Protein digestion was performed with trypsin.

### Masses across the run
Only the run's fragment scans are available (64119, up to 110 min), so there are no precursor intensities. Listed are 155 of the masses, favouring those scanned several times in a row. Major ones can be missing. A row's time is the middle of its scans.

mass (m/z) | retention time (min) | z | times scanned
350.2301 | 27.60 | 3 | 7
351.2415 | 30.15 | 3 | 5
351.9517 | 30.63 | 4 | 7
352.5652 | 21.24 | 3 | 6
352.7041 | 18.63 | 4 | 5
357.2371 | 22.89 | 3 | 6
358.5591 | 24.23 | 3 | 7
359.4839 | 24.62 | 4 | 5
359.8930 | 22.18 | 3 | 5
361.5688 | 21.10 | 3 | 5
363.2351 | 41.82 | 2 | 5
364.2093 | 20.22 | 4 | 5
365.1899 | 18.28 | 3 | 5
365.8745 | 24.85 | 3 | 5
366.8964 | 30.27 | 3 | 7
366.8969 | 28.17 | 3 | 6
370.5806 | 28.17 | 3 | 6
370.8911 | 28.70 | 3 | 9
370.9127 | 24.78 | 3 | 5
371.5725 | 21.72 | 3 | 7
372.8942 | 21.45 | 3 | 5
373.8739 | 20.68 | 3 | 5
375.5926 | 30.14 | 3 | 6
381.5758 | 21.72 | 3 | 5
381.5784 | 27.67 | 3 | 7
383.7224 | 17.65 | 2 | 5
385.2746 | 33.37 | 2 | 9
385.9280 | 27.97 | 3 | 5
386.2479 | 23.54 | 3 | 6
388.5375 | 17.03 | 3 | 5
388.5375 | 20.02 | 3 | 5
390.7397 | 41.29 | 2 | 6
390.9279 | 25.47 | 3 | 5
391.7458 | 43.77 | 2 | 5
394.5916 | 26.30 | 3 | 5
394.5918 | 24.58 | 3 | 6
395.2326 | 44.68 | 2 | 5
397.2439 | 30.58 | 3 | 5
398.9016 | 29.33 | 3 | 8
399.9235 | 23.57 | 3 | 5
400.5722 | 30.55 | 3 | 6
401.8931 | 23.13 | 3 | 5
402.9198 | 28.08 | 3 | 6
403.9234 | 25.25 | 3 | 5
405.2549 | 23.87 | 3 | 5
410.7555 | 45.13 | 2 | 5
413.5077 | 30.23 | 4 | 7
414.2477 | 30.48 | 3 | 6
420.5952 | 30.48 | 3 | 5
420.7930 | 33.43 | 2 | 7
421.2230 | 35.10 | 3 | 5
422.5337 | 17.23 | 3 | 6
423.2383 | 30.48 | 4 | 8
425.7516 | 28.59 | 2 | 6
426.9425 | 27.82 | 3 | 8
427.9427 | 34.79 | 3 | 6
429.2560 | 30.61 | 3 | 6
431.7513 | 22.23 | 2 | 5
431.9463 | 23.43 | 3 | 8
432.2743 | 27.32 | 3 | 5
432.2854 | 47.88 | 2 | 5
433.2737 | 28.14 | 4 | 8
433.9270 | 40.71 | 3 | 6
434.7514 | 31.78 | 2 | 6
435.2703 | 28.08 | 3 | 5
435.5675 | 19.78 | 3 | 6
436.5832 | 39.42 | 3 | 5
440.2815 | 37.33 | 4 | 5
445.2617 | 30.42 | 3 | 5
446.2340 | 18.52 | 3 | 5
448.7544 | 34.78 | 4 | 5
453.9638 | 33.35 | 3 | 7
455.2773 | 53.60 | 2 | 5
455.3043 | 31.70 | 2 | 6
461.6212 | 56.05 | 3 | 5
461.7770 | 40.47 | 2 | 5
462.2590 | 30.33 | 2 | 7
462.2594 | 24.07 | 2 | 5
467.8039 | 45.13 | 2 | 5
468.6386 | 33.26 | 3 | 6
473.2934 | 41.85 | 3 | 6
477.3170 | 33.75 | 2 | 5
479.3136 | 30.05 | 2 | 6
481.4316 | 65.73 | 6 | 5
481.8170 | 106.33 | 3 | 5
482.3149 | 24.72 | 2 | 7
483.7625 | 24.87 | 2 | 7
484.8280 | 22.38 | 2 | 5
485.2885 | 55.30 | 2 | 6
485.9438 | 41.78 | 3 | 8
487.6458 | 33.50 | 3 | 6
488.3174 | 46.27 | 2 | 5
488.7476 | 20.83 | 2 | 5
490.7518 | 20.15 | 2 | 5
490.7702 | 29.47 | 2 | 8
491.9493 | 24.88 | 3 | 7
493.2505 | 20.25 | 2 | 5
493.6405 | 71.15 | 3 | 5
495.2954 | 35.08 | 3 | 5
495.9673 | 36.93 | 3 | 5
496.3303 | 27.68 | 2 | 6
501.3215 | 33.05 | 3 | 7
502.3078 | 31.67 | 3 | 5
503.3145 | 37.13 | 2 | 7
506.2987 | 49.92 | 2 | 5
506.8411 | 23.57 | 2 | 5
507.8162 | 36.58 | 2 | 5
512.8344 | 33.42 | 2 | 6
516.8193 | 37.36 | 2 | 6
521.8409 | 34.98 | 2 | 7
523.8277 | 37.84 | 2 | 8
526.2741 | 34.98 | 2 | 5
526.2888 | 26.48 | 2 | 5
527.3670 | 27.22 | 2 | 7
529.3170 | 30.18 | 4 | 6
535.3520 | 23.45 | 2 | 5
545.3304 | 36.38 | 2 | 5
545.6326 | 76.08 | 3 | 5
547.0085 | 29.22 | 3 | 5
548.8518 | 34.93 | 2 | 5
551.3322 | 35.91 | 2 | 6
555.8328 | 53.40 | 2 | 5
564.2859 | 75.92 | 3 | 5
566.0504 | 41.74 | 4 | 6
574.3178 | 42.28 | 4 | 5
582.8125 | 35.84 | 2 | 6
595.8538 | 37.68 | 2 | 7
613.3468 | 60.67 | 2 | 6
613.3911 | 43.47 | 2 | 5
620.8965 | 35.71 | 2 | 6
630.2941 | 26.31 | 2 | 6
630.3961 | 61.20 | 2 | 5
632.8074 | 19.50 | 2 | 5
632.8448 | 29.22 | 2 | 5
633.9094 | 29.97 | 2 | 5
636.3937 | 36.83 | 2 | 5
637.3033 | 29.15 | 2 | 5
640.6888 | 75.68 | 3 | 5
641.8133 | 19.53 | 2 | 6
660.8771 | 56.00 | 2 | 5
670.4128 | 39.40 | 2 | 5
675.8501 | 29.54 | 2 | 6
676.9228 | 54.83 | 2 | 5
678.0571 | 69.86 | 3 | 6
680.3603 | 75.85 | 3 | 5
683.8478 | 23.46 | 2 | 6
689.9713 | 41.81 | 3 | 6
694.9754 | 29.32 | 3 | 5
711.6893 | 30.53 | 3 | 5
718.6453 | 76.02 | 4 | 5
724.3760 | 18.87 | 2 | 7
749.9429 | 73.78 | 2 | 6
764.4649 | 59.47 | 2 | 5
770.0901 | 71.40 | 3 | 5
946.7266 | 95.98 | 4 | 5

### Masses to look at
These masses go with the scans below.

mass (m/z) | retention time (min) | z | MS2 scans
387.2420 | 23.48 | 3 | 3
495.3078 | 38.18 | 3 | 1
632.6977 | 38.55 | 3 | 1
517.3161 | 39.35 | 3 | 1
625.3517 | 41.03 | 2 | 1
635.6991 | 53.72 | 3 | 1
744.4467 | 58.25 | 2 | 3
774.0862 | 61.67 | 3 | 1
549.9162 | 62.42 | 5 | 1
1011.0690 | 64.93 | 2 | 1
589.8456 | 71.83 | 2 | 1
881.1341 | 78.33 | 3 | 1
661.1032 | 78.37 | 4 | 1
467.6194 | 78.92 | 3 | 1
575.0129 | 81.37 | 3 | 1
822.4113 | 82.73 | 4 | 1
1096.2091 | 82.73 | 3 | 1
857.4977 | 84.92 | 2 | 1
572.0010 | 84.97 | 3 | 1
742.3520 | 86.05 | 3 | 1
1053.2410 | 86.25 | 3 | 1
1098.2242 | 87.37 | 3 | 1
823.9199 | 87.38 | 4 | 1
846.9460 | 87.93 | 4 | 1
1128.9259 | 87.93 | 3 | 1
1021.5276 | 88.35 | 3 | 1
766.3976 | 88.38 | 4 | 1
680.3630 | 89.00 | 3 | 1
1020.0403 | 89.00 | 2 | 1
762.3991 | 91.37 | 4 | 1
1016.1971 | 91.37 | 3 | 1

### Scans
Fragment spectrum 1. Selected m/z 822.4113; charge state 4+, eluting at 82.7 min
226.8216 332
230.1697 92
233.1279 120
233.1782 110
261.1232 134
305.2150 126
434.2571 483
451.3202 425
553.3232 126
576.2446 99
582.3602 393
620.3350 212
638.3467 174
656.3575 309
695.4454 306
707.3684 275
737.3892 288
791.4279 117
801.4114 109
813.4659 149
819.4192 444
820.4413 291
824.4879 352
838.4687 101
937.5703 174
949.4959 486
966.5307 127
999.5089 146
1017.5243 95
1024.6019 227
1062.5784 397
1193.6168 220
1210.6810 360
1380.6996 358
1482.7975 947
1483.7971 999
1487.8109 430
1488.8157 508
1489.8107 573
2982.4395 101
Sequence: (tmtpro)-YTSYPTVPYWETNPTTDQWVQHLR
Match confidence: strong, 90%
Peak identities: y7-NH3 = 949.4959; b4 = 819.4192; y11 = 1380.6996; b3 = 656.3575; b3-H2O = 638.3467; b6-H2O = 999.5089; y7 = 966.5307; cleaved tag = 305.2150; y4 = 553.3232; a4 = 791.4279; b4-H2O = 801.4114; y6 = 838.4687; internal PYWE = 576.2446; b6 = 1017.5243
Likely also present: (tmtpro)-EWSIELMK(tmtpro)/2 at m/z 822.47, with y1 = 451.3202; y2 = 582.3602; b2 = 620.3350; y3 = 695.4454; b3 = 707.3684; y4 = 824.4879; y5 = 937.5703; y6 = 1024.6019; b6 = 1062.5784; b7 = 1193.6168; y7 = 1210.6810

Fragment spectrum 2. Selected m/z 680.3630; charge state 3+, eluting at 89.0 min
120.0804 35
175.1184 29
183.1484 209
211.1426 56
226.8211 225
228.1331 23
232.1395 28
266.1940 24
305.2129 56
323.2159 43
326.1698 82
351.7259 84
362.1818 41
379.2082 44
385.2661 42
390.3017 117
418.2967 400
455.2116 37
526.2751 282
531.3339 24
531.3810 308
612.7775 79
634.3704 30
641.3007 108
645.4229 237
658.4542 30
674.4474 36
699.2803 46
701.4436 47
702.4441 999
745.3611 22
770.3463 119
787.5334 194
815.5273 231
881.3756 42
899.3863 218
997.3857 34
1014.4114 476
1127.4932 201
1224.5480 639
Sequence: (tmtpro)-LLNGIPIDEEDFFGR
Match confidence: very strong, 99%
Peak identities: b4 = 702.4441; y10 = 1224.5480; y8 = 1014.4114; b1 = 418.2967; b2 = 531.3810; y4 = 526.2751; b3 = 645.4229; b5 = 815.5273; y7 = 899.3863; internal IP-CO = 183.1484; y9 = 1127.4932; a5 = 787.5334; y6 = 770.3463; a1 = 390.3017; y5 = 641.3007; internal PID = 326.1698; y10^2 = 612.7775; internal IP = 211.1426; cleaved tag = 305.2129; internal PIDEED = 699.2803; y3 = 379.2082; y7-H2O = 881.3756; y3-NH3 = 362.1818; internal PIDE = 455.2116; a4 = 674.4474; Imm-F = 120.0804; y8-NH3 = 997.3857; y1 = 175.1184; y2 = 232.1395; internal LN = 228.1331

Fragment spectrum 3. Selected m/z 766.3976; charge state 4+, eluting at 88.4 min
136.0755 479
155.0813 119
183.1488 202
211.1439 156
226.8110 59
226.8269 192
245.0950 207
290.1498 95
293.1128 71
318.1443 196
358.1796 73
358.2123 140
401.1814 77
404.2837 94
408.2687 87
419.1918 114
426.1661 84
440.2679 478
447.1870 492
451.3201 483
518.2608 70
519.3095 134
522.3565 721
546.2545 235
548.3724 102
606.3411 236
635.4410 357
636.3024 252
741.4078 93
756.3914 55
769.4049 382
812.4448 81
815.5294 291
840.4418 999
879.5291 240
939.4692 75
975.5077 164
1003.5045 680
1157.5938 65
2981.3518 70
Sequence: (tmtpro)-VDSYAYPGYEVPIFYDPM(ox)IAK(tmtpro)
Match confidence: very strong, 99%
Peak identities: b5 = 840.4418; y2 = 522.3565; b6 = 1003.5045; internal PGYE = 447.1870; y1 = 451.3201; Imm-Y = 136.0755; y5^2 = 440.2679; b4 = 769.4049; y3 = 635.4410; y5-CH4SO = 815.5294; internal PIFYD = 636.3024; y5 = 879.5291; b3 = 606.3411; internal PGYEV = 546.2545; internal PM(ox) = 245.0950; internal PI-CO = 183.1488; internal YPG = 318.1443; a6 = 975.5077; internal PI = 211.1439; internal PIF = 358.2123; b2 = 519.3095; internal PG = 155.0813; b1 = 404.2837; a4 = 741.4078; y5-CH4SO^2 = 408.2687; internal FYD = 426.1661; a5 = 812.4448; internal PM(ox)I = 358.1796; internal YE = 293.1128

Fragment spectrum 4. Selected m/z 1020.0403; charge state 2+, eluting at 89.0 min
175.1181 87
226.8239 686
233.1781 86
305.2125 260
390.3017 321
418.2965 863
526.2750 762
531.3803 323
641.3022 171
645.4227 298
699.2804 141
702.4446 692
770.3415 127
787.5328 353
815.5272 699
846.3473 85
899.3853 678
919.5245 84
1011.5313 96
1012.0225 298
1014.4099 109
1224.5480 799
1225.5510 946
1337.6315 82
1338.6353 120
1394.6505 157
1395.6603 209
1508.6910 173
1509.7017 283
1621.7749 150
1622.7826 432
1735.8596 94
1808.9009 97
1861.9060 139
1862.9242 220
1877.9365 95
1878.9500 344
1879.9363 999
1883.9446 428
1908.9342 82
Same neutral mass as scan 2, at another charge and at about the same time. Recurring here: scan 2's b5, y1, y4, y5, y6, y7, y8 and y10.
Sequence: (tmtpro)-LLNGIPIDEEDFFGR
Match confidence: very strong, 99%
Peak identities: y10 M+1 = 1225.5510; b1 = 418.2965; y10 = 1224.5480; y4 = 526.2750; b5 = 815.5272; b4 = 702.4446; y7 = 899.3853; a5 = 787.5328; b2 = 531.3803; a1 = 390.3017; b3 = 645.4227; y13 M+1 = 1509.7017; cleaved tag = 305.2125; y12 M+1 = 1395.6603; y13 = 1508.6910; y5 = 641.3022; y12 = 1394.6505; y14 = 1621.7749; internal PIDEED = 699.2804; y6 = 770.3415; y11 M+1 = 1338.6353; y8 = 1014.4099; p-NH3^2 = 1011.5313; y1 = 175.1181; y11 = 1337.6315

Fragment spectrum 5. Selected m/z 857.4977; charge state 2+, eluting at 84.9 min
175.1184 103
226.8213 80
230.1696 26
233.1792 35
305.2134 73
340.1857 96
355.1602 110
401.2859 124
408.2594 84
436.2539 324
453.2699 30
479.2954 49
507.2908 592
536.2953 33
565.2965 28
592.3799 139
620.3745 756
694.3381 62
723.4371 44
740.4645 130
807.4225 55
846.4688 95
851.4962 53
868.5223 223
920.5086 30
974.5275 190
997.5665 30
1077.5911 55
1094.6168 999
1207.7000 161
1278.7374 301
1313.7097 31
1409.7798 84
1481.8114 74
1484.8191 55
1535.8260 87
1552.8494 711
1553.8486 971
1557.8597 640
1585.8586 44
Sequence: (tmtpro)-MAIPEQPLEILR
Match confidence: very strong, 99%
Peak identities: y9 = 1094.6168; b3 = 620.3745; b2 = 507.2908; b1 = 436.2539; y11 = 1278.7374; y7 = 868.5223; b6 = 974.5275; y10 = 1207.7000; a3 = 592.3799; y6 = 740.4645; y3 = 401.2859; internal PEQ = 355.1602; y1 = 175.1184; internal IPE = 340.1857; b5 = 846.4688; a1 = 408.2594; cleaved tag = 305.2134; internal PEQPLE = 694.3381; y9-NH3 = 1077.5911; y7-NH3 = 851.4962; a2 = 479.2954; y6-NH3 = 723.4371; b9 = 1313.7097; internal PLEI = 453.2699; y8 = 997.5665; internal PEQPL = 565.2965

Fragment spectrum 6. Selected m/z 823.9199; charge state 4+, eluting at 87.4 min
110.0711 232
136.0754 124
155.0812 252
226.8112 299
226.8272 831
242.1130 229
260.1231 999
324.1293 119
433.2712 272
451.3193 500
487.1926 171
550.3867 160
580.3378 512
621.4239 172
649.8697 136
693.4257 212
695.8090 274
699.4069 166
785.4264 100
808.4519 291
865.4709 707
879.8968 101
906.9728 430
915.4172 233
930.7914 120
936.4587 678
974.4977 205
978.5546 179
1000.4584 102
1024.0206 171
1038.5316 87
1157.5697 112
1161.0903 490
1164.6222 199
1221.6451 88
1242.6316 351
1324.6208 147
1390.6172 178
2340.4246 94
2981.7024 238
Sequence: (tmtpro)-QFLDGIADGPVPFRYPAGDYHADLLPGS
Match confidence: strong, 90%
Peak identities: y3 = 260.1231; b5 = 865.4709; b23^3 = 936.4587; b2 = 580.3378; b19^2 = 1161.0903; b20^2 = 1242.6316; b4 = 808.4519; b1 = 433.2712; internal GP = 155.0812; Imm-H = 110.0711; y3-H2O = 242.1130; b3 = 693.4257; b8 = 1164.6222; b6 = 978.5546; internal DYHA = 487.1926; Imm-Y = 136.0754; internal HAD = 324.1293; b9 = 1221.6451

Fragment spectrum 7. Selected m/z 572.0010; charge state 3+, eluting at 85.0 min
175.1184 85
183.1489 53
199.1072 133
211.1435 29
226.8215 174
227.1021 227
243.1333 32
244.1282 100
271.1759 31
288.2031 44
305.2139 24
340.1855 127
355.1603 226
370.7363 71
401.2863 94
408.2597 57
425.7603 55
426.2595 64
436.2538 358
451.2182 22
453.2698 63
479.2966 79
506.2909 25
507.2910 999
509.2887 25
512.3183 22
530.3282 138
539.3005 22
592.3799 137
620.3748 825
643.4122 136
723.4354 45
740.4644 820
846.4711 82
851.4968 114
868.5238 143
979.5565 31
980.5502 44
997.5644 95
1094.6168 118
The same neutral mass as scan 5, at another charge and at about the same time. Recurring here: that scan's b3, b5, y1, y3, y6, y7, y8 and y9.
Sequence: (tmtpro)-MAIPEQPLEILR
Match confidence: very strong, 99%
Peak identities: b2 = 507.2910; b3 = 620.3748; y6 = 740.4644; b1 = 436.2538; internal PE = 227.1021; internal PEQ = 355.1603; y7 = 868.5238; y4 = 530.3282; a3 = 592.3799; y5 = 643.4122; internal PE-CO = 199.1072; internal IPE = 340.1855; y9 = 1094.6168; y7-NH3 = 851.4968; y8 = 997.5644; y3 = 401.2863; y1 = 175.1184; b5 = 846.4711; a2 = 479.2966; y6^2 = 370.7363; internal PLEI = 453.2698; a1 = 408.2597; y7-H2O^2 = 425.7603; internal IP-CO = 183.1489; y6-NH3 = 723.4354; y2 = 288.2031; internal LE = 243.1333; y2-NH3 = 271.1759; y8-H2O = 979.5565; internal IP = 211.1435; cleaved tag = 305.2139; y9-NH3^2 = 539.3005; y4-H2O = 512.3183

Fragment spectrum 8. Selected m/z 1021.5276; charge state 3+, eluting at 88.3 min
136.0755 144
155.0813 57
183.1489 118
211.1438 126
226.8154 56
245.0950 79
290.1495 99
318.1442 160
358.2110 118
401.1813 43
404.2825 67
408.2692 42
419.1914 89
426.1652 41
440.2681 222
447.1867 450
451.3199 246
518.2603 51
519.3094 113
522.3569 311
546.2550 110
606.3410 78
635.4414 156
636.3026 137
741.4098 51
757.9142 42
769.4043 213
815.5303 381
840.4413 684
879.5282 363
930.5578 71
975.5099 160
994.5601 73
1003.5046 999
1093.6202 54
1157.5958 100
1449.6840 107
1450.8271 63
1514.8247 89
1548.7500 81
Same neutral mass as scan 3, at another charge and at about the same time. The peaks in common include scan 3's b4, b5, b6, y1, y2, y3, y5 and y5^2.
Sequence: (tmtpro)-VDSYAYPGYEVPIFYDPM(ox)IAK(tmtpro)
Match confidence: very strong, 99%
Peak identities: b6 = 1003.5046; b5 = 840.4413; internal PGYE = 447.1867; y5-CH4SO = 815.5303; y5 = 879.5282; y2 = 522.3569; y1 = 451.3199; y5^2 = 440.2681; b4 = 769.4043; internal YPG = 318.1442; a6 = 975.5099; y3 = 635.4414; Imm-Y = 136.0755; internal PIFYD = 636.3026; internal PI = 211.1438; internal PI-CO = 183.1489; internal PIF = 358.2110; b2 = 519.3094; internal PGYEV = 546.2550; b10 = 1449.6840; y10 = 1514.8247; b11 = 1548.7500; internal PM(ox) = 245.0950; b3 = 606.3410; y6 = 994.5601; y6-CH4SO = 930.5578; b1 = 404.2825; y10-CH4SO = 1450.8271; internal PG = 155.0813; y7-CH4SO = 1093.6202; a4 = 741.4098; y5-CH4SO^2 = 408.2692; y10^2 = 757.9142; internal FYD = 426.1652

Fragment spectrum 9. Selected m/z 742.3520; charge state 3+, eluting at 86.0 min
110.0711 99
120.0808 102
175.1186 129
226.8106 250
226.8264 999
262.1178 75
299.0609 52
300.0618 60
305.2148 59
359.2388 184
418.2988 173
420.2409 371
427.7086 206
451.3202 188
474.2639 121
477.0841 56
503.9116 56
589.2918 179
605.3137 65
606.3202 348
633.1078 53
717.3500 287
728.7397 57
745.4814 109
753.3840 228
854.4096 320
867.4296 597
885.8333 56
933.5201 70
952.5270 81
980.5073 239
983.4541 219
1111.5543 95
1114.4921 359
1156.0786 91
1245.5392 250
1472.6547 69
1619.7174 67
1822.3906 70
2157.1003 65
Sequence: (tmtpro)-N(deam)WFNLMMEHQDDLAR
Match confidence: very strong, 99%
Peak identities: b4 = 867.4296; b1 = 420.2409; y9 = 1114.4921; b2 = 606.3202; y7 = 854.4096; y6 = 717.3500; y10 = 1245.5392; b5 = 980.5073; b3 = 753.3840; y8 = 983.4541; y7^2 = 427.7086; y3 = 359.2388; y5 = 589.2918; y1 = 175.1186; y4 = 474.2639; Imm-F = 120.0808; Imm-H = 110.0711; b6 = 1111.5543; internal FN = 262.1178; y12 = 1472.6547; y13 = 1619.7174; cleaved tag = 305.2148

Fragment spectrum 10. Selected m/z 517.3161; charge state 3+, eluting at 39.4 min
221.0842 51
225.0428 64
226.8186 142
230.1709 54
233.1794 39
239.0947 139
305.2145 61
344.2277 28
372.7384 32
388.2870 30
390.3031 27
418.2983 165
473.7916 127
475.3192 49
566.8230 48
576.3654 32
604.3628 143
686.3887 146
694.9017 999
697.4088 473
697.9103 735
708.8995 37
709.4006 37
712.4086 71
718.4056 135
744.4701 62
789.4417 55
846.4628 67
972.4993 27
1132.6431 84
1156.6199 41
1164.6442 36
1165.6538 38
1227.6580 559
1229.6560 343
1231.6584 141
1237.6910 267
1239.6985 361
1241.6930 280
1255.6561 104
Sequence: (tmtpro)-LGENAGPK(tmtpro)R
Match confidence: very strong, 99%
Peak identities: b1 = 418.2983; b3 = 604.3628; b4 = 718.4056; y6^2 = 473.7916; y8 = 1132.6431; b6 = 846.4628; y4-NH3 = 744.4701; cleaved tag = 305.2145; b5 = 789.4417; b2 = 475.3192; y8^2 = 566.8230; a3 = 576.3654; y4-NH3^2 = 372.7384; y3-NH3^2 = 344.2277; a1 = 390.3031

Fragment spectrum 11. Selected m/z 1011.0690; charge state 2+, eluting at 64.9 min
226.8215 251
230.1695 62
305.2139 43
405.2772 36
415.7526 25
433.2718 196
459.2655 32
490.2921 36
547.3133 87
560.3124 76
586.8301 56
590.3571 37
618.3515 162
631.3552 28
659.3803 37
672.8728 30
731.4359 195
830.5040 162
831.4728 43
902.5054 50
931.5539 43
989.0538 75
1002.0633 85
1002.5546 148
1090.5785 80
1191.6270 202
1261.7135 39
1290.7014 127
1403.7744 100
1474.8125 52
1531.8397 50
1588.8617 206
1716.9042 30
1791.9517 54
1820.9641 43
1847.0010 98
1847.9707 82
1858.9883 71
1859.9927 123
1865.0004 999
Sequence: (tmtpro)-QGGALVTSTAATVTGINR
Match confidence: very strong, 99%
Peak identities: y17 = 1588.8617; y12 = 1191.6270; b1 = 433.2718; b5 = 731.4359; b6 = 830.5040; b4 = 618.3515; p-NH3^2 = 1002.5546; y13 = 1290.7014; y14 = 1403.7744; b17 = 1847.0010; b3 = 547.3133; p-H2O^2 = 1002.0633; y11 = 1090.5785; y5 = 560.3124; y15 = 1474.8125; y16 = 1531.8397; y9 = 902.5054; b7 = 931.5539; cleaved tag = 305.2139; y8 = 831.4728; b11 = 1261.7135; y6 = 659.3803; a4 = 590.3571; b2 = 490.2921; a1 = 405.2772; y4 = 459.2655

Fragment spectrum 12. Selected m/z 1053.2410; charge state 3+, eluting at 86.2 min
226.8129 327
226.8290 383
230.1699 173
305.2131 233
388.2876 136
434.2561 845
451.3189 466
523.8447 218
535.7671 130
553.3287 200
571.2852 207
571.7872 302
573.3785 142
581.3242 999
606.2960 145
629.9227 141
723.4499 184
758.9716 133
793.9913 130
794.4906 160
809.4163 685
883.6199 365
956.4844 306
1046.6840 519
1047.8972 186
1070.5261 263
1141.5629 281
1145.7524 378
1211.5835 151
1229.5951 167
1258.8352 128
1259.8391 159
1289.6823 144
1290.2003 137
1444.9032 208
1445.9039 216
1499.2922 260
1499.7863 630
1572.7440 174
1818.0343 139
Sequence: (tmtpro)-EFPMFNASIDDAAGEIVYK(tmtpro)K(tmtpro)
Match confidence: moderate, 65%
Lower-ranked matches: (tmtpro)-EFPMFNASIDDAAGELVYK(tmtpro)K(tmtpro), very weak, 35%
Peak identities for the first candidate: b2 = 581.3242; b1 = 434.2561; b4 = 809.4163; y3 = 1046.6840; y1 = 451.3189; y4 = 1145.7524; y2 = 883.6199; b5 = 956.4844; b7 = 1141.5629; b6 = 1070.5261; cleaved tag = 305.2131; y3^2 = 523.8447; y7 M+1 = 1445.9039; y7 = 1444.9032; a2 = 553.3287; y9^2 M+1 = 794.4906; y5 M+1 = 1259.8391; y4^2 = 573.3785; y5^2 = 629.9227; y9^2 = 793.9913; y5 = 1258.8352

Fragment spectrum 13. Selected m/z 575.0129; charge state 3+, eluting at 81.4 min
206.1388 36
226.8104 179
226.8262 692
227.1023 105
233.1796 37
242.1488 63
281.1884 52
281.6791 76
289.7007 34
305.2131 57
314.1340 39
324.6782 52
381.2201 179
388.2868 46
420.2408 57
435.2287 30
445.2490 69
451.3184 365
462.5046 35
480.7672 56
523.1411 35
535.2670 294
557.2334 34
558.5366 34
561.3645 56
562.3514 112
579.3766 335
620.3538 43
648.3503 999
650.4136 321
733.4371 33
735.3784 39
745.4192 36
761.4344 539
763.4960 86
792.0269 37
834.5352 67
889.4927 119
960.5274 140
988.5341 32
Sequence: (tmtpro)-DDLIQALAQK(tmtpro)
Match confidence: very strong, 99%
Peak identities: b3 = 648.3503; b4 = 761.4344; y1 = 451.3184; y2 = 579.3766; y3 = 650.4136; b2 = 535.2670; b6 = 960.5274; b5 = 889.4927; y2-NH3 = 562.3514; y4 = 763.4960; y2-NH3^2 = 281.6791; y5 = 834.5352; internal IQ = 242.1488; b1 = 420.2408; cleaved tag = 305.2131; y2-H2O = 561.3645; a3 = 620.3538; a4 = 733.4371

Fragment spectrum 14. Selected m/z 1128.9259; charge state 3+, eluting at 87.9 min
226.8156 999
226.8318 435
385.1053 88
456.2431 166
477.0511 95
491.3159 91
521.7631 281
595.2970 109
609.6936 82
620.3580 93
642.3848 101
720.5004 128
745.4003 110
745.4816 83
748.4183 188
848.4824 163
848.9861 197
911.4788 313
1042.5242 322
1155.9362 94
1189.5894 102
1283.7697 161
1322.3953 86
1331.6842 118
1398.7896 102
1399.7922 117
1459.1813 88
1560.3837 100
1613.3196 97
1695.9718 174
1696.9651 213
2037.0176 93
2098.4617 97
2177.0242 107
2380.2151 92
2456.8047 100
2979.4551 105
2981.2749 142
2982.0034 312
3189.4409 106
Sequence: (tmtpro)-SVEQYMFAAGEATPSIDTIYADIK(tmtpro)R
Match confidence: strong, 90%
Peak identities: b6 = 1042.5242; b5 = 911.4788; y12 M+1 = 1696.9651; y12^2 M+1 = 848.9861; b4 = 748.4183; y12 = 1695.9718; y12^2 = 848.4824; y8 = 1283.7697; y3 = 720.5004; b9 = 1331.6842; y9 M+1 = 1399.7922; b7 = 1189.5894; y9 = 1398.7896; y8^2 = 642.3848; b3 = 620.3580; b2 = 491.3159

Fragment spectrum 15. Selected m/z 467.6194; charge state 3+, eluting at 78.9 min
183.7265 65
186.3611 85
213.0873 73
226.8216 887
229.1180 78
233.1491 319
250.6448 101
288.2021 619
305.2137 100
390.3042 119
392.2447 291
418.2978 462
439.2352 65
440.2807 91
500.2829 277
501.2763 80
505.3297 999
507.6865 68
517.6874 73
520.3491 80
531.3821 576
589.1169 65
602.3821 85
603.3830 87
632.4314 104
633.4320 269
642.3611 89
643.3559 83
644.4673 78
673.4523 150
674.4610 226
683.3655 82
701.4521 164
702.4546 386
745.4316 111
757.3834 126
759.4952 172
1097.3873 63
Sequence: (tmtpro)-LILDAAPDLR
Match confidence: very strong, 99%
Peak identities: y2 = 288.2021; b2 = 531.3821; b1 = 418.2978; y4 = 500.2829; b4 = 759.4952; y7 = 757.3834; a1 = 390.3042; y4^2 = 250.6448; cleaved tag = 305.2137; y6 = 642.3611; b3 = 644.4673

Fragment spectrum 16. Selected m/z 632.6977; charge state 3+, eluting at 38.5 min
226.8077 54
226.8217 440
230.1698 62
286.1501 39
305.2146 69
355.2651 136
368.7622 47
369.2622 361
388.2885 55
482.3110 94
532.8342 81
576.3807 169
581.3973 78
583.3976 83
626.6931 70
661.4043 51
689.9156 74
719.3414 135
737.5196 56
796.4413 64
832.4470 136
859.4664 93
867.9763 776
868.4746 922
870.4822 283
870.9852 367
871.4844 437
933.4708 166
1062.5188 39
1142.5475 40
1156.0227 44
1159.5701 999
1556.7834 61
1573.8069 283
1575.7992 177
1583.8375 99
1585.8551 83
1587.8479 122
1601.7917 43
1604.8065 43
Sequence: (tmtpro)-K(tmtpro)PETLSGGQSQR
Match confidence: very strong, 99%
Peak identities: y11 = 1159.5701; b1^2 = 369.2622; y9 = 933.4708; y7 = 719.3414; b3^2 = 482.3110; b4^2 = 532.8342; b8^2 = 689.9156; p-H2O^3 = 626.6931; cleaved tag = 305.2146; b1 = 737.5196; b7^2 = 661.4043; y11-NH3 = 1142.5475; y10 = 1062.5188; y2-NH3 = 286.1501

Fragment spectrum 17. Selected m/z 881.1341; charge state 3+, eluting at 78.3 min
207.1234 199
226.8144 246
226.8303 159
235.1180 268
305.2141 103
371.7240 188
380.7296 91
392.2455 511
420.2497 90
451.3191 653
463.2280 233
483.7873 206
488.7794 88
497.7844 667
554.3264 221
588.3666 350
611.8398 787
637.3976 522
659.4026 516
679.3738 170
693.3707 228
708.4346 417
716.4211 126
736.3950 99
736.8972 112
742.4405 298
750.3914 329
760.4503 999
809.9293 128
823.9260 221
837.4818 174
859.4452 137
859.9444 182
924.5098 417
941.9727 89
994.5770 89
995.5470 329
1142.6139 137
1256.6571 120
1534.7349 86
Sequence: (tmtpro)-SPVATPHLDYNFASEAWK(tmtpro)
Match confidence: very strong, 99%
Peak identities: b5 = 760.4503; b9^2 = 611.8398; b7^2 = 497.7844; y1 = 451.3191; y2 = 637.3976; b4 = 659.4026; b1 = 392.2455; y3 = 708.4346; y5 = 924.5098; b3 = 588.3666; y6 = 995.5470; b11^2 = 750.3914; b5-H2O = 742.4405; internal PH = 235.1180; internal PHLD = 463.2280; b10^2 = 693.3707; b8^2 = 554.3264; b12^2 = 823.9260; internal PH-CO = 207.1234; b13^2 M+1 = 859.9444; y4 = 837.4818; b13^2 = 859.4452; y7 = 1142.6139; y8 = 1256.6571; cleaved tag = 305.2141; b7-H2O^2 = 488.7794; y10 = 1534.7349

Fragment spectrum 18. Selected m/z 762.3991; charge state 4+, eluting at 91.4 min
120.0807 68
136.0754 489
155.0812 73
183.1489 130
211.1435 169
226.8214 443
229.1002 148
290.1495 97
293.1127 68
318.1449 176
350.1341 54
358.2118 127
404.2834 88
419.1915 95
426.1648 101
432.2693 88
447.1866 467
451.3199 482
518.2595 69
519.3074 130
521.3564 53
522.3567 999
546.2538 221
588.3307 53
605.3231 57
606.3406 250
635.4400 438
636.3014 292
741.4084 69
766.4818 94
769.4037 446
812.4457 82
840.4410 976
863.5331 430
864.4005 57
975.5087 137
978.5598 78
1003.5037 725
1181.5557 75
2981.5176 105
Relative to scan 8, this peptide measures about 15.99 Da lighter. The peaks in common include scan 8's b2, b3, b4, b5, b6, y1, y2 and y3. Moved by the same mass, divided by the ion's charge: scan 8's y5 to 863.5331, y5^2 to 432.2693, y6 to 978.5598.
Sequence: (tmtpro)-VDSYAYPGYEVPIFYDPMIAK(tmtpro)
Match confidence: very strong, 99%
Peak identities: y2 = 522.3567; b5 = 840.4410; b6 = 1003.5037; Imm-Y = 136.0754; y1 = 451.3199; internal PGYE = 447.1866; b4 = 769.4037; y3 = 635.4400; y5 = 863.5331; internal PIFYD = 636.3014; b3 = 606.3406; internal PGYEV = 546.2538; internal YPG = 318.1449; internal PI = 211.1435; internal PM = 229.1002; a6 = 975.5087; b2 = 519.3074; internal PI-CO = 183.1489; internal PIF = 358.2118; internal FYD = 426.1648; y4 = 766.4818; y5^2 = 432.2693; b1 = 404.2834; a5 = 812.4457; y6 = 978.5598; internal PG = 155.0812; y10-NH3^2 = 741.4084; internal YE = 293.1127; Imm-F = 120.0807; internal GYE = 350.1341; b3-H2O = 588.3307

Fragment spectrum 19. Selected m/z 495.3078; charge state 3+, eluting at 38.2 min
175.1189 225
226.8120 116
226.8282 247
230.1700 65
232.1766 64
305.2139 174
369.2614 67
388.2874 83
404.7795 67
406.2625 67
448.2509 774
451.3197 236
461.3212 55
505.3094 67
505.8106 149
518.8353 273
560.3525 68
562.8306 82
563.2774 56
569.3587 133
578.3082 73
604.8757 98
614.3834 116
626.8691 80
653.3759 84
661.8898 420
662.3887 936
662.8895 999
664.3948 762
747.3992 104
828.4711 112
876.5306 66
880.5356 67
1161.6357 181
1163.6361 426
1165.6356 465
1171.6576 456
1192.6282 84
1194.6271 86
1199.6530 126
Sequence: (tmtpro)-K(tmtpro)AIDTATR
Match confidence: very strong, 99%
Peak identities: y4 = 448.2509; b4^2 = 518.8353; y1 = 175.1189; cleaved tag = 305.2139; b5^2 = 569.3587; y7 = 747.3992; b6^2 = 604.8757; b5-H2O^2 = 560.3525; b1^2 = 369.2614; b2^2 = 404.7795; y5 = 563.2774; b3^2 = 461.3212

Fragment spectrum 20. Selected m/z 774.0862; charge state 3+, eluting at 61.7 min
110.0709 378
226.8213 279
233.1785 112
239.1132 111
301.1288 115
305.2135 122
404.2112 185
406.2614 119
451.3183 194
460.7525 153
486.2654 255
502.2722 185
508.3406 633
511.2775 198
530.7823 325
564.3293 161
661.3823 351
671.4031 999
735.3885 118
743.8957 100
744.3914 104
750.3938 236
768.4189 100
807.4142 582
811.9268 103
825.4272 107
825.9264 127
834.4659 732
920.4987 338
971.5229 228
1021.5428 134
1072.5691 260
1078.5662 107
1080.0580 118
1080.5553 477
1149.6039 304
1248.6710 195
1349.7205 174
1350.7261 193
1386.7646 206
Sequence: (tmtpro)-TSAGEGITGAVTHYYGK(tmtpro)
Match confidence: very strong, 99%
Peak identities: y3 = 671.4031; y4 = 834.4659; y2 = 508.3406; b6 = 807.4142; Imm-H = 110.0709; b7 = 920.4987; b10 = 1149.6039; y6 = 1072.5691; y5^2 = 486.2654; b5 = 750.3938; y5 = 971.5229; b11 = 1248.6710; y1 = 451.3183; b12 M+1 = 1350.7261; b12 = 1349.7205; b3 = 564.3293; b8 = 1021.5428; b14^2 M+1 = 825.9264; cleaved tag = 305.2135; b1 = 406.2614; internal HY = 301.1288; internal TH = 239.1132; b14^2 = 825.4272; b9 = 1078.5662; b13^2 M+1 = 744.3914; b13^2 = 743.8957

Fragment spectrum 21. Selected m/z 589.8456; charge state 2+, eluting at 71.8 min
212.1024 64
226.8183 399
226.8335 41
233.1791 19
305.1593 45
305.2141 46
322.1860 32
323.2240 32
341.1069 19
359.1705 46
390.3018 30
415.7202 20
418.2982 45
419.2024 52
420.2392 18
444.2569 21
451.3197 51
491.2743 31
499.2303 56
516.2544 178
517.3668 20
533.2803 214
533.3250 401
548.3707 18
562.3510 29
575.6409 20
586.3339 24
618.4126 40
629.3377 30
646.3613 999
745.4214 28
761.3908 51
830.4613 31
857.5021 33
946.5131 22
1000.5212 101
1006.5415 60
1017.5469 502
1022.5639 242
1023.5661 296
Sequence: (tmtpro)-IDIPNFR
Match confidence: strong, 90%
Peak identities: y5 = 646.3613; b2 = 533.3250; y4 = 533.2803; y4-NH3 = 516.2544; internal PN = 212.1024; y3-NH3 = 419.2024; y6 = 761.3908; cleaved tag = 305.2141; internal PNF = 359.1705; b1 = 418.2982; y2-NH3 = 305.1593; a3 = 618.4126; b5 = 857.5021; y2 = 322.1860; a1 = 390.3018; y5-NH3 = 629.3377

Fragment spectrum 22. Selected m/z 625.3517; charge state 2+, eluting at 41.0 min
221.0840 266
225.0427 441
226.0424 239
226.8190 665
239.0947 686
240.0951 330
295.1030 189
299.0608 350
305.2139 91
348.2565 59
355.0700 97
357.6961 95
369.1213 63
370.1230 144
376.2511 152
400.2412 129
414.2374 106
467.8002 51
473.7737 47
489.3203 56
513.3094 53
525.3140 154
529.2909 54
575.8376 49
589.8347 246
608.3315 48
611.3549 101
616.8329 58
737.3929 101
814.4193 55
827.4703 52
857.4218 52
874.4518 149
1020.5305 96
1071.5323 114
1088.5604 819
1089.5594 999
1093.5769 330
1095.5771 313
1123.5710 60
Sequence: (tmtpro)-AHGSGLFTR
Match confidence: strong, 90%
Peak identities: b1 = 376.2511; y8 = 874.4518; b6^2 = 414.2374; y7 = 737.3929; b5^2 = 357.6961; cleaved tag = 305.2139; a1 = 348.2565; p-NH3^2 = 616.8329; b8-H2O^2 = 529.2909; b2 = 513.3094; b6 = 827.4703; y8-NH3 = 857.4218

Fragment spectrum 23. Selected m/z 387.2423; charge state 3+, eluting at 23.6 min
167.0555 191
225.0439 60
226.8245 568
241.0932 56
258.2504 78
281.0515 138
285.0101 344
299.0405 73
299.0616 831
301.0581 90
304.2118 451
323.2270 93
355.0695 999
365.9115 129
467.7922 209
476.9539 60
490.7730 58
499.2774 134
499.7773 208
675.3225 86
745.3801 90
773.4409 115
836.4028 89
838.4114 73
Sequence: not identified

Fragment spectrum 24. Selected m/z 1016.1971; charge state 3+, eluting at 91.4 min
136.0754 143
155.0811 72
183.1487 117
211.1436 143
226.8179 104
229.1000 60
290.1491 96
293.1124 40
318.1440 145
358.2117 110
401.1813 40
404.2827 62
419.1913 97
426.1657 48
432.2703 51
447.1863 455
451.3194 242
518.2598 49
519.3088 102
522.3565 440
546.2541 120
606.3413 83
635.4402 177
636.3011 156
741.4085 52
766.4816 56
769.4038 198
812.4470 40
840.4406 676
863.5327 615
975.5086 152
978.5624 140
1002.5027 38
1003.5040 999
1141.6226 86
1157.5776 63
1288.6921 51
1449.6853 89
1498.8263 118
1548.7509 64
Same neutral mass as scan 18, at another charge and at about the same time. The peaks in common include scan 18's b6, y1, y2, y3, y4, y5, y5^2 and y6.
Sequence: (tmtpro)-VDSYAYPGYEVPIFYDPMIAK(tmtpro)
Match confidence: very strong, 99%
Peak identities: b6 = 1003.5040; b5 = 840.4406; y5 = 863.5327; internal PGYE = 447.1863; y2 = 522.3565; y1 = 451.3194; b4 = 769.4038; y3 = 635.4402; internal PIFYD = 636.3011; a6 = 975.5086; internal YPG = 318.1440; internal PI = 211.1436; Imm-Y = 136.0754; y6 = 978.5624; internal PGYEV = 546.2541; y10 = 1498.8263; internal PI-CO = 183.1487; internal PIF = 358.2117; b2 = 519.3088; b10 = 1449.6853; y7 = 1141.6226; b3 = 606.3413; internal PG = 155.0811; b11 = 1548.7509; b8 = 1157.5776; b1 = 404.2827; internal PM = 229.1000; y4 = 766.4816; y10-NH3^2 = 741.4085; y5^2 = 432.2703; y8 = 1288.6921; internal FYD = 426.1657; internal YE = 293.1124; a5 = 812.4470

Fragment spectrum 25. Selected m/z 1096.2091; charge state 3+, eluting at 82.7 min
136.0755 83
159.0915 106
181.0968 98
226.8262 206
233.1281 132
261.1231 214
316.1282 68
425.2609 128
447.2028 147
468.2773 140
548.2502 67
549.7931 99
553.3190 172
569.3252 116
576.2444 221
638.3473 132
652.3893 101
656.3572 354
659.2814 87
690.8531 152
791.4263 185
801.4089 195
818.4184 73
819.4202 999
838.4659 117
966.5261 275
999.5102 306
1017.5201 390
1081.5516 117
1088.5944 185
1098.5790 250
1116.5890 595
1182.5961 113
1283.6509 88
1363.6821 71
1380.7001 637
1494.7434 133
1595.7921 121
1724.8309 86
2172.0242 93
Same neutral mass as scan 1, in a different charge state and at about the same time. Recurring here: that scan's b3, b4, b6, y4, y6, y7 and y11.
Sequence: (tmtpro)-YTSYPTVPYWETNPTTDQWVQHLR
Match confidence: very strong, 99%
Peak identities: b4 = 819.4202; y11 = 1380.7001; b7 = 1116.5890; b6 = 1017.5201; b3 = 656.3572; b6-H2O = 999.5102; y7 = 966.5261; b7-H2O = 1098.5790; internal PYWE = 576.2444; internal YP = 261.1231; b4-H2O = 801.4089; a4 = 791.4263; a7 = 1088.5944; y4 = 553.3190; y11^2 = 690.8531; internal PYW = 447.2028; b1 = 468.2773; y12 = 1494.7434; internal YP-CO = 233.1281; b3-H2O = 638.3473; y3 = 425.2609; y13 = 1595.7921; y6 = 838.4659; y8 = 1081.5516; b2 = 569.3252; y9 = 1182.5961; Imm-W = 159.0915; y5 = 652.3893; y10 = 1283.6509; y14 = 1724.8309; Imm-Y = 136.0755; y11-NH3 = 1363.6821; internal WE = 316.1282

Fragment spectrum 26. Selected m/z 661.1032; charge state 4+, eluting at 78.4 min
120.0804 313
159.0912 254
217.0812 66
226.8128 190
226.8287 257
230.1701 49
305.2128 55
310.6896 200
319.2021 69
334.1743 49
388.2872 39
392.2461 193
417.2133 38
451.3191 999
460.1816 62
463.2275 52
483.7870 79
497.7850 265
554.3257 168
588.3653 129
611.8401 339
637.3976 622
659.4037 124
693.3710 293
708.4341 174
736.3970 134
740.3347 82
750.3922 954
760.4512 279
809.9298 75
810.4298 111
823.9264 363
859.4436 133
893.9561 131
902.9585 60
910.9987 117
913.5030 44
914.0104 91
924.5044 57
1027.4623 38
Same neutral mass as scan 17, in a different charge state and at about the same time. Recurring here: scan 17's b10^2, b11^2, b12^2, b13^2, y1, y2, y3 and y5.
Sequence: (tmtpro)-SPVATPHLDYNFASEAWK(tmtpro)
Match confidence: very strong, 99%
Peak identities: y1 = 451.3191; b11^2 = 750.3922; y2 = 637.3976; b12^2 = 823.9264; b9^2 = 611.8401; Imm-F = 120.0804; b10^2 = 693.3710; b5 = 760.4512; b7^2 = 497.7850; Imm-W = 159.0912; y2-NH3^2 = 310.6896; b1 = 392.2461; y3 = 708.4341; b8^2 = 554.3257; b13^2 = 859.4436; b14-H2O^2 = 893.9561; b3 = 588.3653; b4 = 659.4037; internal PHLDYN = 740.3347; y2^2 = 319.2021; internal SE = 217.0812; b14^2 = 902.9585; y5 = 924.5044; cleaved tag = 305.2128; internal PHLD = 463.2275

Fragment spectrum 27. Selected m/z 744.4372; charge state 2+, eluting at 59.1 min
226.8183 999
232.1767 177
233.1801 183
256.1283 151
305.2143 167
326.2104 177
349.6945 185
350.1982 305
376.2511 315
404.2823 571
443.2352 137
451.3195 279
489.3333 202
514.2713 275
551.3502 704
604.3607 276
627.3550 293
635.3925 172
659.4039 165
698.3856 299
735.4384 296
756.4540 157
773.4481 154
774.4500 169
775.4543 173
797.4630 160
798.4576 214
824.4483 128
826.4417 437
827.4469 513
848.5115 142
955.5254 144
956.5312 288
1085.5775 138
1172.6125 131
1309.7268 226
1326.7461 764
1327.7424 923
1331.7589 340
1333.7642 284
Sequence: (tmtpro)-ALDQTGFK(tmtpro)
Match confidence: strong, 90%
Peak identities: b1 = 376.2511; p-H2O^2 = 735.4384; y1 = 451.3195; b3 = 604.3607; b2 = 489.3333; cleaved tag = 305.2143; y4 = 756.4540

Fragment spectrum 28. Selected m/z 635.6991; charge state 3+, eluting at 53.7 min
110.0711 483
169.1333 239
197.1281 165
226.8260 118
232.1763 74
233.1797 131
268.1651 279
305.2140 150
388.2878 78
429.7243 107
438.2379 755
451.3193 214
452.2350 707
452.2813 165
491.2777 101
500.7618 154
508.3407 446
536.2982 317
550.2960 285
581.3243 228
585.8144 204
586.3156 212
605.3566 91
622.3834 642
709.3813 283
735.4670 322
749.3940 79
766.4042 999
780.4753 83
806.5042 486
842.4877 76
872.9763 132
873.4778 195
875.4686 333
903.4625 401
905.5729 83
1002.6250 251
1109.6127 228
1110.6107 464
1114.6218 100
Sequence: (tmtpro)-FEQGHPVALNGK(tmtpro)
Match confidence: very strong, 99%
Peak identities: b4 = 766.4042; b5^2 = 452.2350; y3 = 622.3834; y5 = 806.5042; Imm-H = 110.0711; y2 = 508.3407; b5 = 903.4625; a5 = 875.4686; y4 = 735.4670; b7^2 = 550.2960; b3 = 709.3813; internal PVA = 268.1651; y7 = 1002.6250; internal PV-CO = 169.1333; b2 = 581.3243; y1 = 451.3193; b8^2 M+1 = 586.3156; b8^2 = 585.8144; internal PV = 197.1281; b1 = 452.2813; b6^2 = 500.7618; cleaved tag = 305.2140; y3-NH3 = 605.3566; y6 = 905.5729

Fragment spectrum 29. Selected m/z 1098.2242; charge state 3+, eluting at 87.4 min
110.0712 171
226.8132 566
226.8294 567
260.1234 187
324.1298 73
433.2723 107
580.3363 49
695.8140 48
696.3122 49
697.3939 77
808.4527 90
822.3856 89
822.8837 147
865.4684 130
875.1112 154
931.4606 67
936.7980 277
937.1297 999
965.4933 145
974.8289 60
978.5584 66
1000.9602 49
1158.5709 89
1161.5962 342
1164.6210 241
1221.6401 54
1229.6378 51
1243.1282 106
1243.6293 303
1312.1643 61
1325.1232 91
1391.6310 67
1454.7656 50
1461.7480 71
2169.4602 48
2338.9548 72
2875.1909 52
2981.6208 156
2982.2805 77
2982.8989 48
Same neutral mass as scan 6, at another charge and at about the same time. Recurring here: scan 6's b1, b2, b4, b5, b6, b8, b9 and y3.
Sequence: (tmtpro)-QFLDGIADGPVPFRYPAGDYHADLLPGS
Match confidence: strong, 90%
Peak identities: b8 = 1164.6210; y3 = 260.1234; Imm-H = 110.0712; b5 = 865.4684; b1 = 433.2723; b4 = 808.4527; b6 = 978.5584; b9 = 1221.6401; b2 = 580.3363

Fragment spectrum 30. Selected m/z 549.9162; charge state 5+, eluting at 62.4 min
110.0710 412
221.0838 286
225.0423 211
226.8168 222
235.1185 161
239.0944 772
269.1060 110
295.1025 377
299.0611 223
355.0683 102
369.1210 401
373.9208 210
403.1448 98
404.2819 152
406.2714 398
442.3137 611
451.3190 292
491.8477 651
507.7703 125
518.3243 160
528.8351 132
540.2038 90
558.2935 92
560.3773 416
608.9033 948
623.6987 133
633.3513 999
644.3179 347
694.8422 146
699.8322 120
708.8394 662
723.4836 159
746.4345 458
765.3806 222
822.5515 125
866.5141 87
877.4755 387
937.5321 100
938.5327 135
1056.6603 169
Sequence: (tmtpro)-VNDIMHTGDEIPHVK(tmtpro)K(tmtpro)
Match confidence: very strong, 99%
Peak identities: b3 = 633.3513; y5^2 = 608.9033; b10^2 = 708.8394; y3^2 = 491.8477; y2^2 = 442.3137; b4 = 746.4345; y4^2 = 560.3773; Imm-H = 110.0710; y5^3 = 406.2714; b5 = 877.4755; b9^2 = 644.3179; y1 = 451.3190; b11^2 = 765.3806; y4^3 = 373.9208; internal PH = 235.1185; b2 = 518.3243; b1 = 404.2819; y11^3 = 623.6987; b6^2 = 507.7703; b10-H2O^2 = 699.8322; internal MH = 269.1060; internal TGDE = 403.1448; b7^2 = 558.2935; y10^2 = 866.5141

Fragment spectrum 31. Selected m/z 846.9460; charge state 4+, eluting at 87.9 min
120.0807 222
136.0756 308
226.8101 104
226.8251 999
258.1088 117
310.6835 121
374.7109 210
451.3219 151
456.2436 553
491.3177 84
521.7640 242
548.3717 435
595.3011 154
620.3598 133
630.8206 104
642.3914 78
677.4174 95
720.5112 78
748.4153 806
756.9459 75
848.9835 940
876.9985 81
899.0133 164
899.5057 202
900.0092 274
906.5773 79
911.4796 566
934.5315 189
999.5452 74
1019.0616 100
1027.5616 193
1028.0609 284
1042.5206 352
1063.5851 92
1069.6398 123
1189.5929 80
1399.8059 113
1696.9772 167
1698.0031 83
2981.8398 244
The same neutral mass as scan 14, at another charge and at about the same time. Recurring here: that scan's b2, b3, b4, b5, b6, b7, y3 and y8^2.
Sequence: (tmtpro)-SVEQYMFAAGEATPSIDTIYADIK(tmtpro)R
Match confidence: very strong, 99%
Peak identities: b4 = 748.4153; b5 = 911.4796; b6 = 1042.5206; Imm-Y = 136.0756; y16^2 M+1 = 1028.0609; Imm-F = 120.0807; y16^2 = 1027.5616; y14^2 = 934.5315; y13^2 = 899.0133; b3 = 620.3598; y6 = 1069.6398; internal AGE = 258.1088; y16-NH3^2 = 1019.0616; b2 = 491.3177; b7 = 1189.5929; y5 = 906.5773; y8^2 = 642.3914; y3 = 720.5112

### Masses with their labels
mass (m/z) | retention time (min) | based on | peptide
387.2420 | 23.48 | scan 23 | unknown
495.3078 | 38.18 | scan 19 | (tmtpro)-K(tmtpro)AIDTATR
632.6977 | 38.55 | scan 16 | (tmtpro)-K(tmtpro)PETLSGGQSQR
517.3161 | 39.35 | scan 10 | (tmtpro)-LGENAGPK(tmtpro)R
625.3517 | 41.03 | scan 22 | (tmtpro)-AHGSGLFTR
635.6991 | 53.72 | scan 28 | (tmtpro)-FEQGHPVALNGK(tmtpro)
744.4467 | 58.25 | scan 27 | (tmtpro)-ALDQTGFK(tmtpro)
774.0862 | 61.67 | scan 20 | (tmtpro)-TSAGEGITGAVTHYYGK(tmtpro)
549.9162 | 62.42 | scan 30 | (tmtpro)-VNDIMHTGDEIPHVK(tmtpro)K(tmtpro)
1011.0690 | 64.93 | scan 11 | (tmtpro)-QGGALVTSTAATVTGINR
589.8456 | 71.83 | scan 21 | (tmtpro)-IDIPNFR
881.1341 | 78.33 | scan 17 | (tmtpro)-SPVATPHLDYNFASEAWK(tmtpro)
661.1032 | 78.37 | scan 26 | (tmtpro)-SPVATPHLDYNFASEAWK(tmtpro)
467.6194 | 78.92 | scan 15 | (tmtpro)-LILDAAPDLR
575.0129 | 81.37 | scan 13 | (tmtpro)-DDLIQALAQK(tmtpro)
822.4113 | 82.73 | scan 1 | (tmtpro)-YTSYPTVPYWETNPTTDQWVQHLR
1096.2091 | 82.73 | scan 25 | (tmtpro)-YTSYPTVPYWETNPTTDQWVQHLR
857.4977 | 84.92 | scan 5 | (tmtpro)-MAIPEQPLEILR
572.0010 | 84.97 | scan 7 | (tmtpro)-MAIPEQPLEILR
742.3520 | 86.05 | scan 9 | (tmtpro)-N(deam)WFNLMMEHQDDLAR
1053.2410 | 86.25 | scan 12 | (tmtpro)-EFPMFNASIDDAAGEIVYK(tmtpro)K(tmtpro) (I or L uncertain)
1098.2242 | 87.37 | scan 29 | (tmtpro)-QFLDGIADGPVPFRYPAGDYHADLLPGS
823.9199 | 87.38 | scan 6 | (tmtpro)-QFLDGIADGPVPFRYPAGDYHADLLPGS
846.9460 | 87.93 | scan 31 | (tmtpro)-SVEQYMFAAGEATPSIDTIYADIK(tmtpro)R
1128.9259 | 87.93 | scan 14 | (tmtpro)-SVEQYMFAAGEATPSIDTIYADIK(tmtpro)R
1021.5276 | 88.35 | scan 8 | (tmtpro)-VDSYAYPGYEVPIFYDPM(ox)IAK(tmtpro)
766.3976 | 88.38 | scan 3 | (tmtpro)-VDSYAYPGYEVPIFYDPM(ox)IAK(tmtpro)
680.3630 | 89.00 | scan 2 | (tmtpro)-LLNGIPIDEEDFFGR
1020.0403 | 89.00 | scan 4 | (tmtpro)-LLNGIPIDEEDFFGR
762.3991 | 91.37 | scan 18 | (tmtpro)-VDSYAYPGYEVPIFYDPMIAK(tmtpro)
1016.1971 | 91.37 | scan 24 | (tmtpro)-VDSYAYPGYEVPIFYDPMIAK(tmtpro)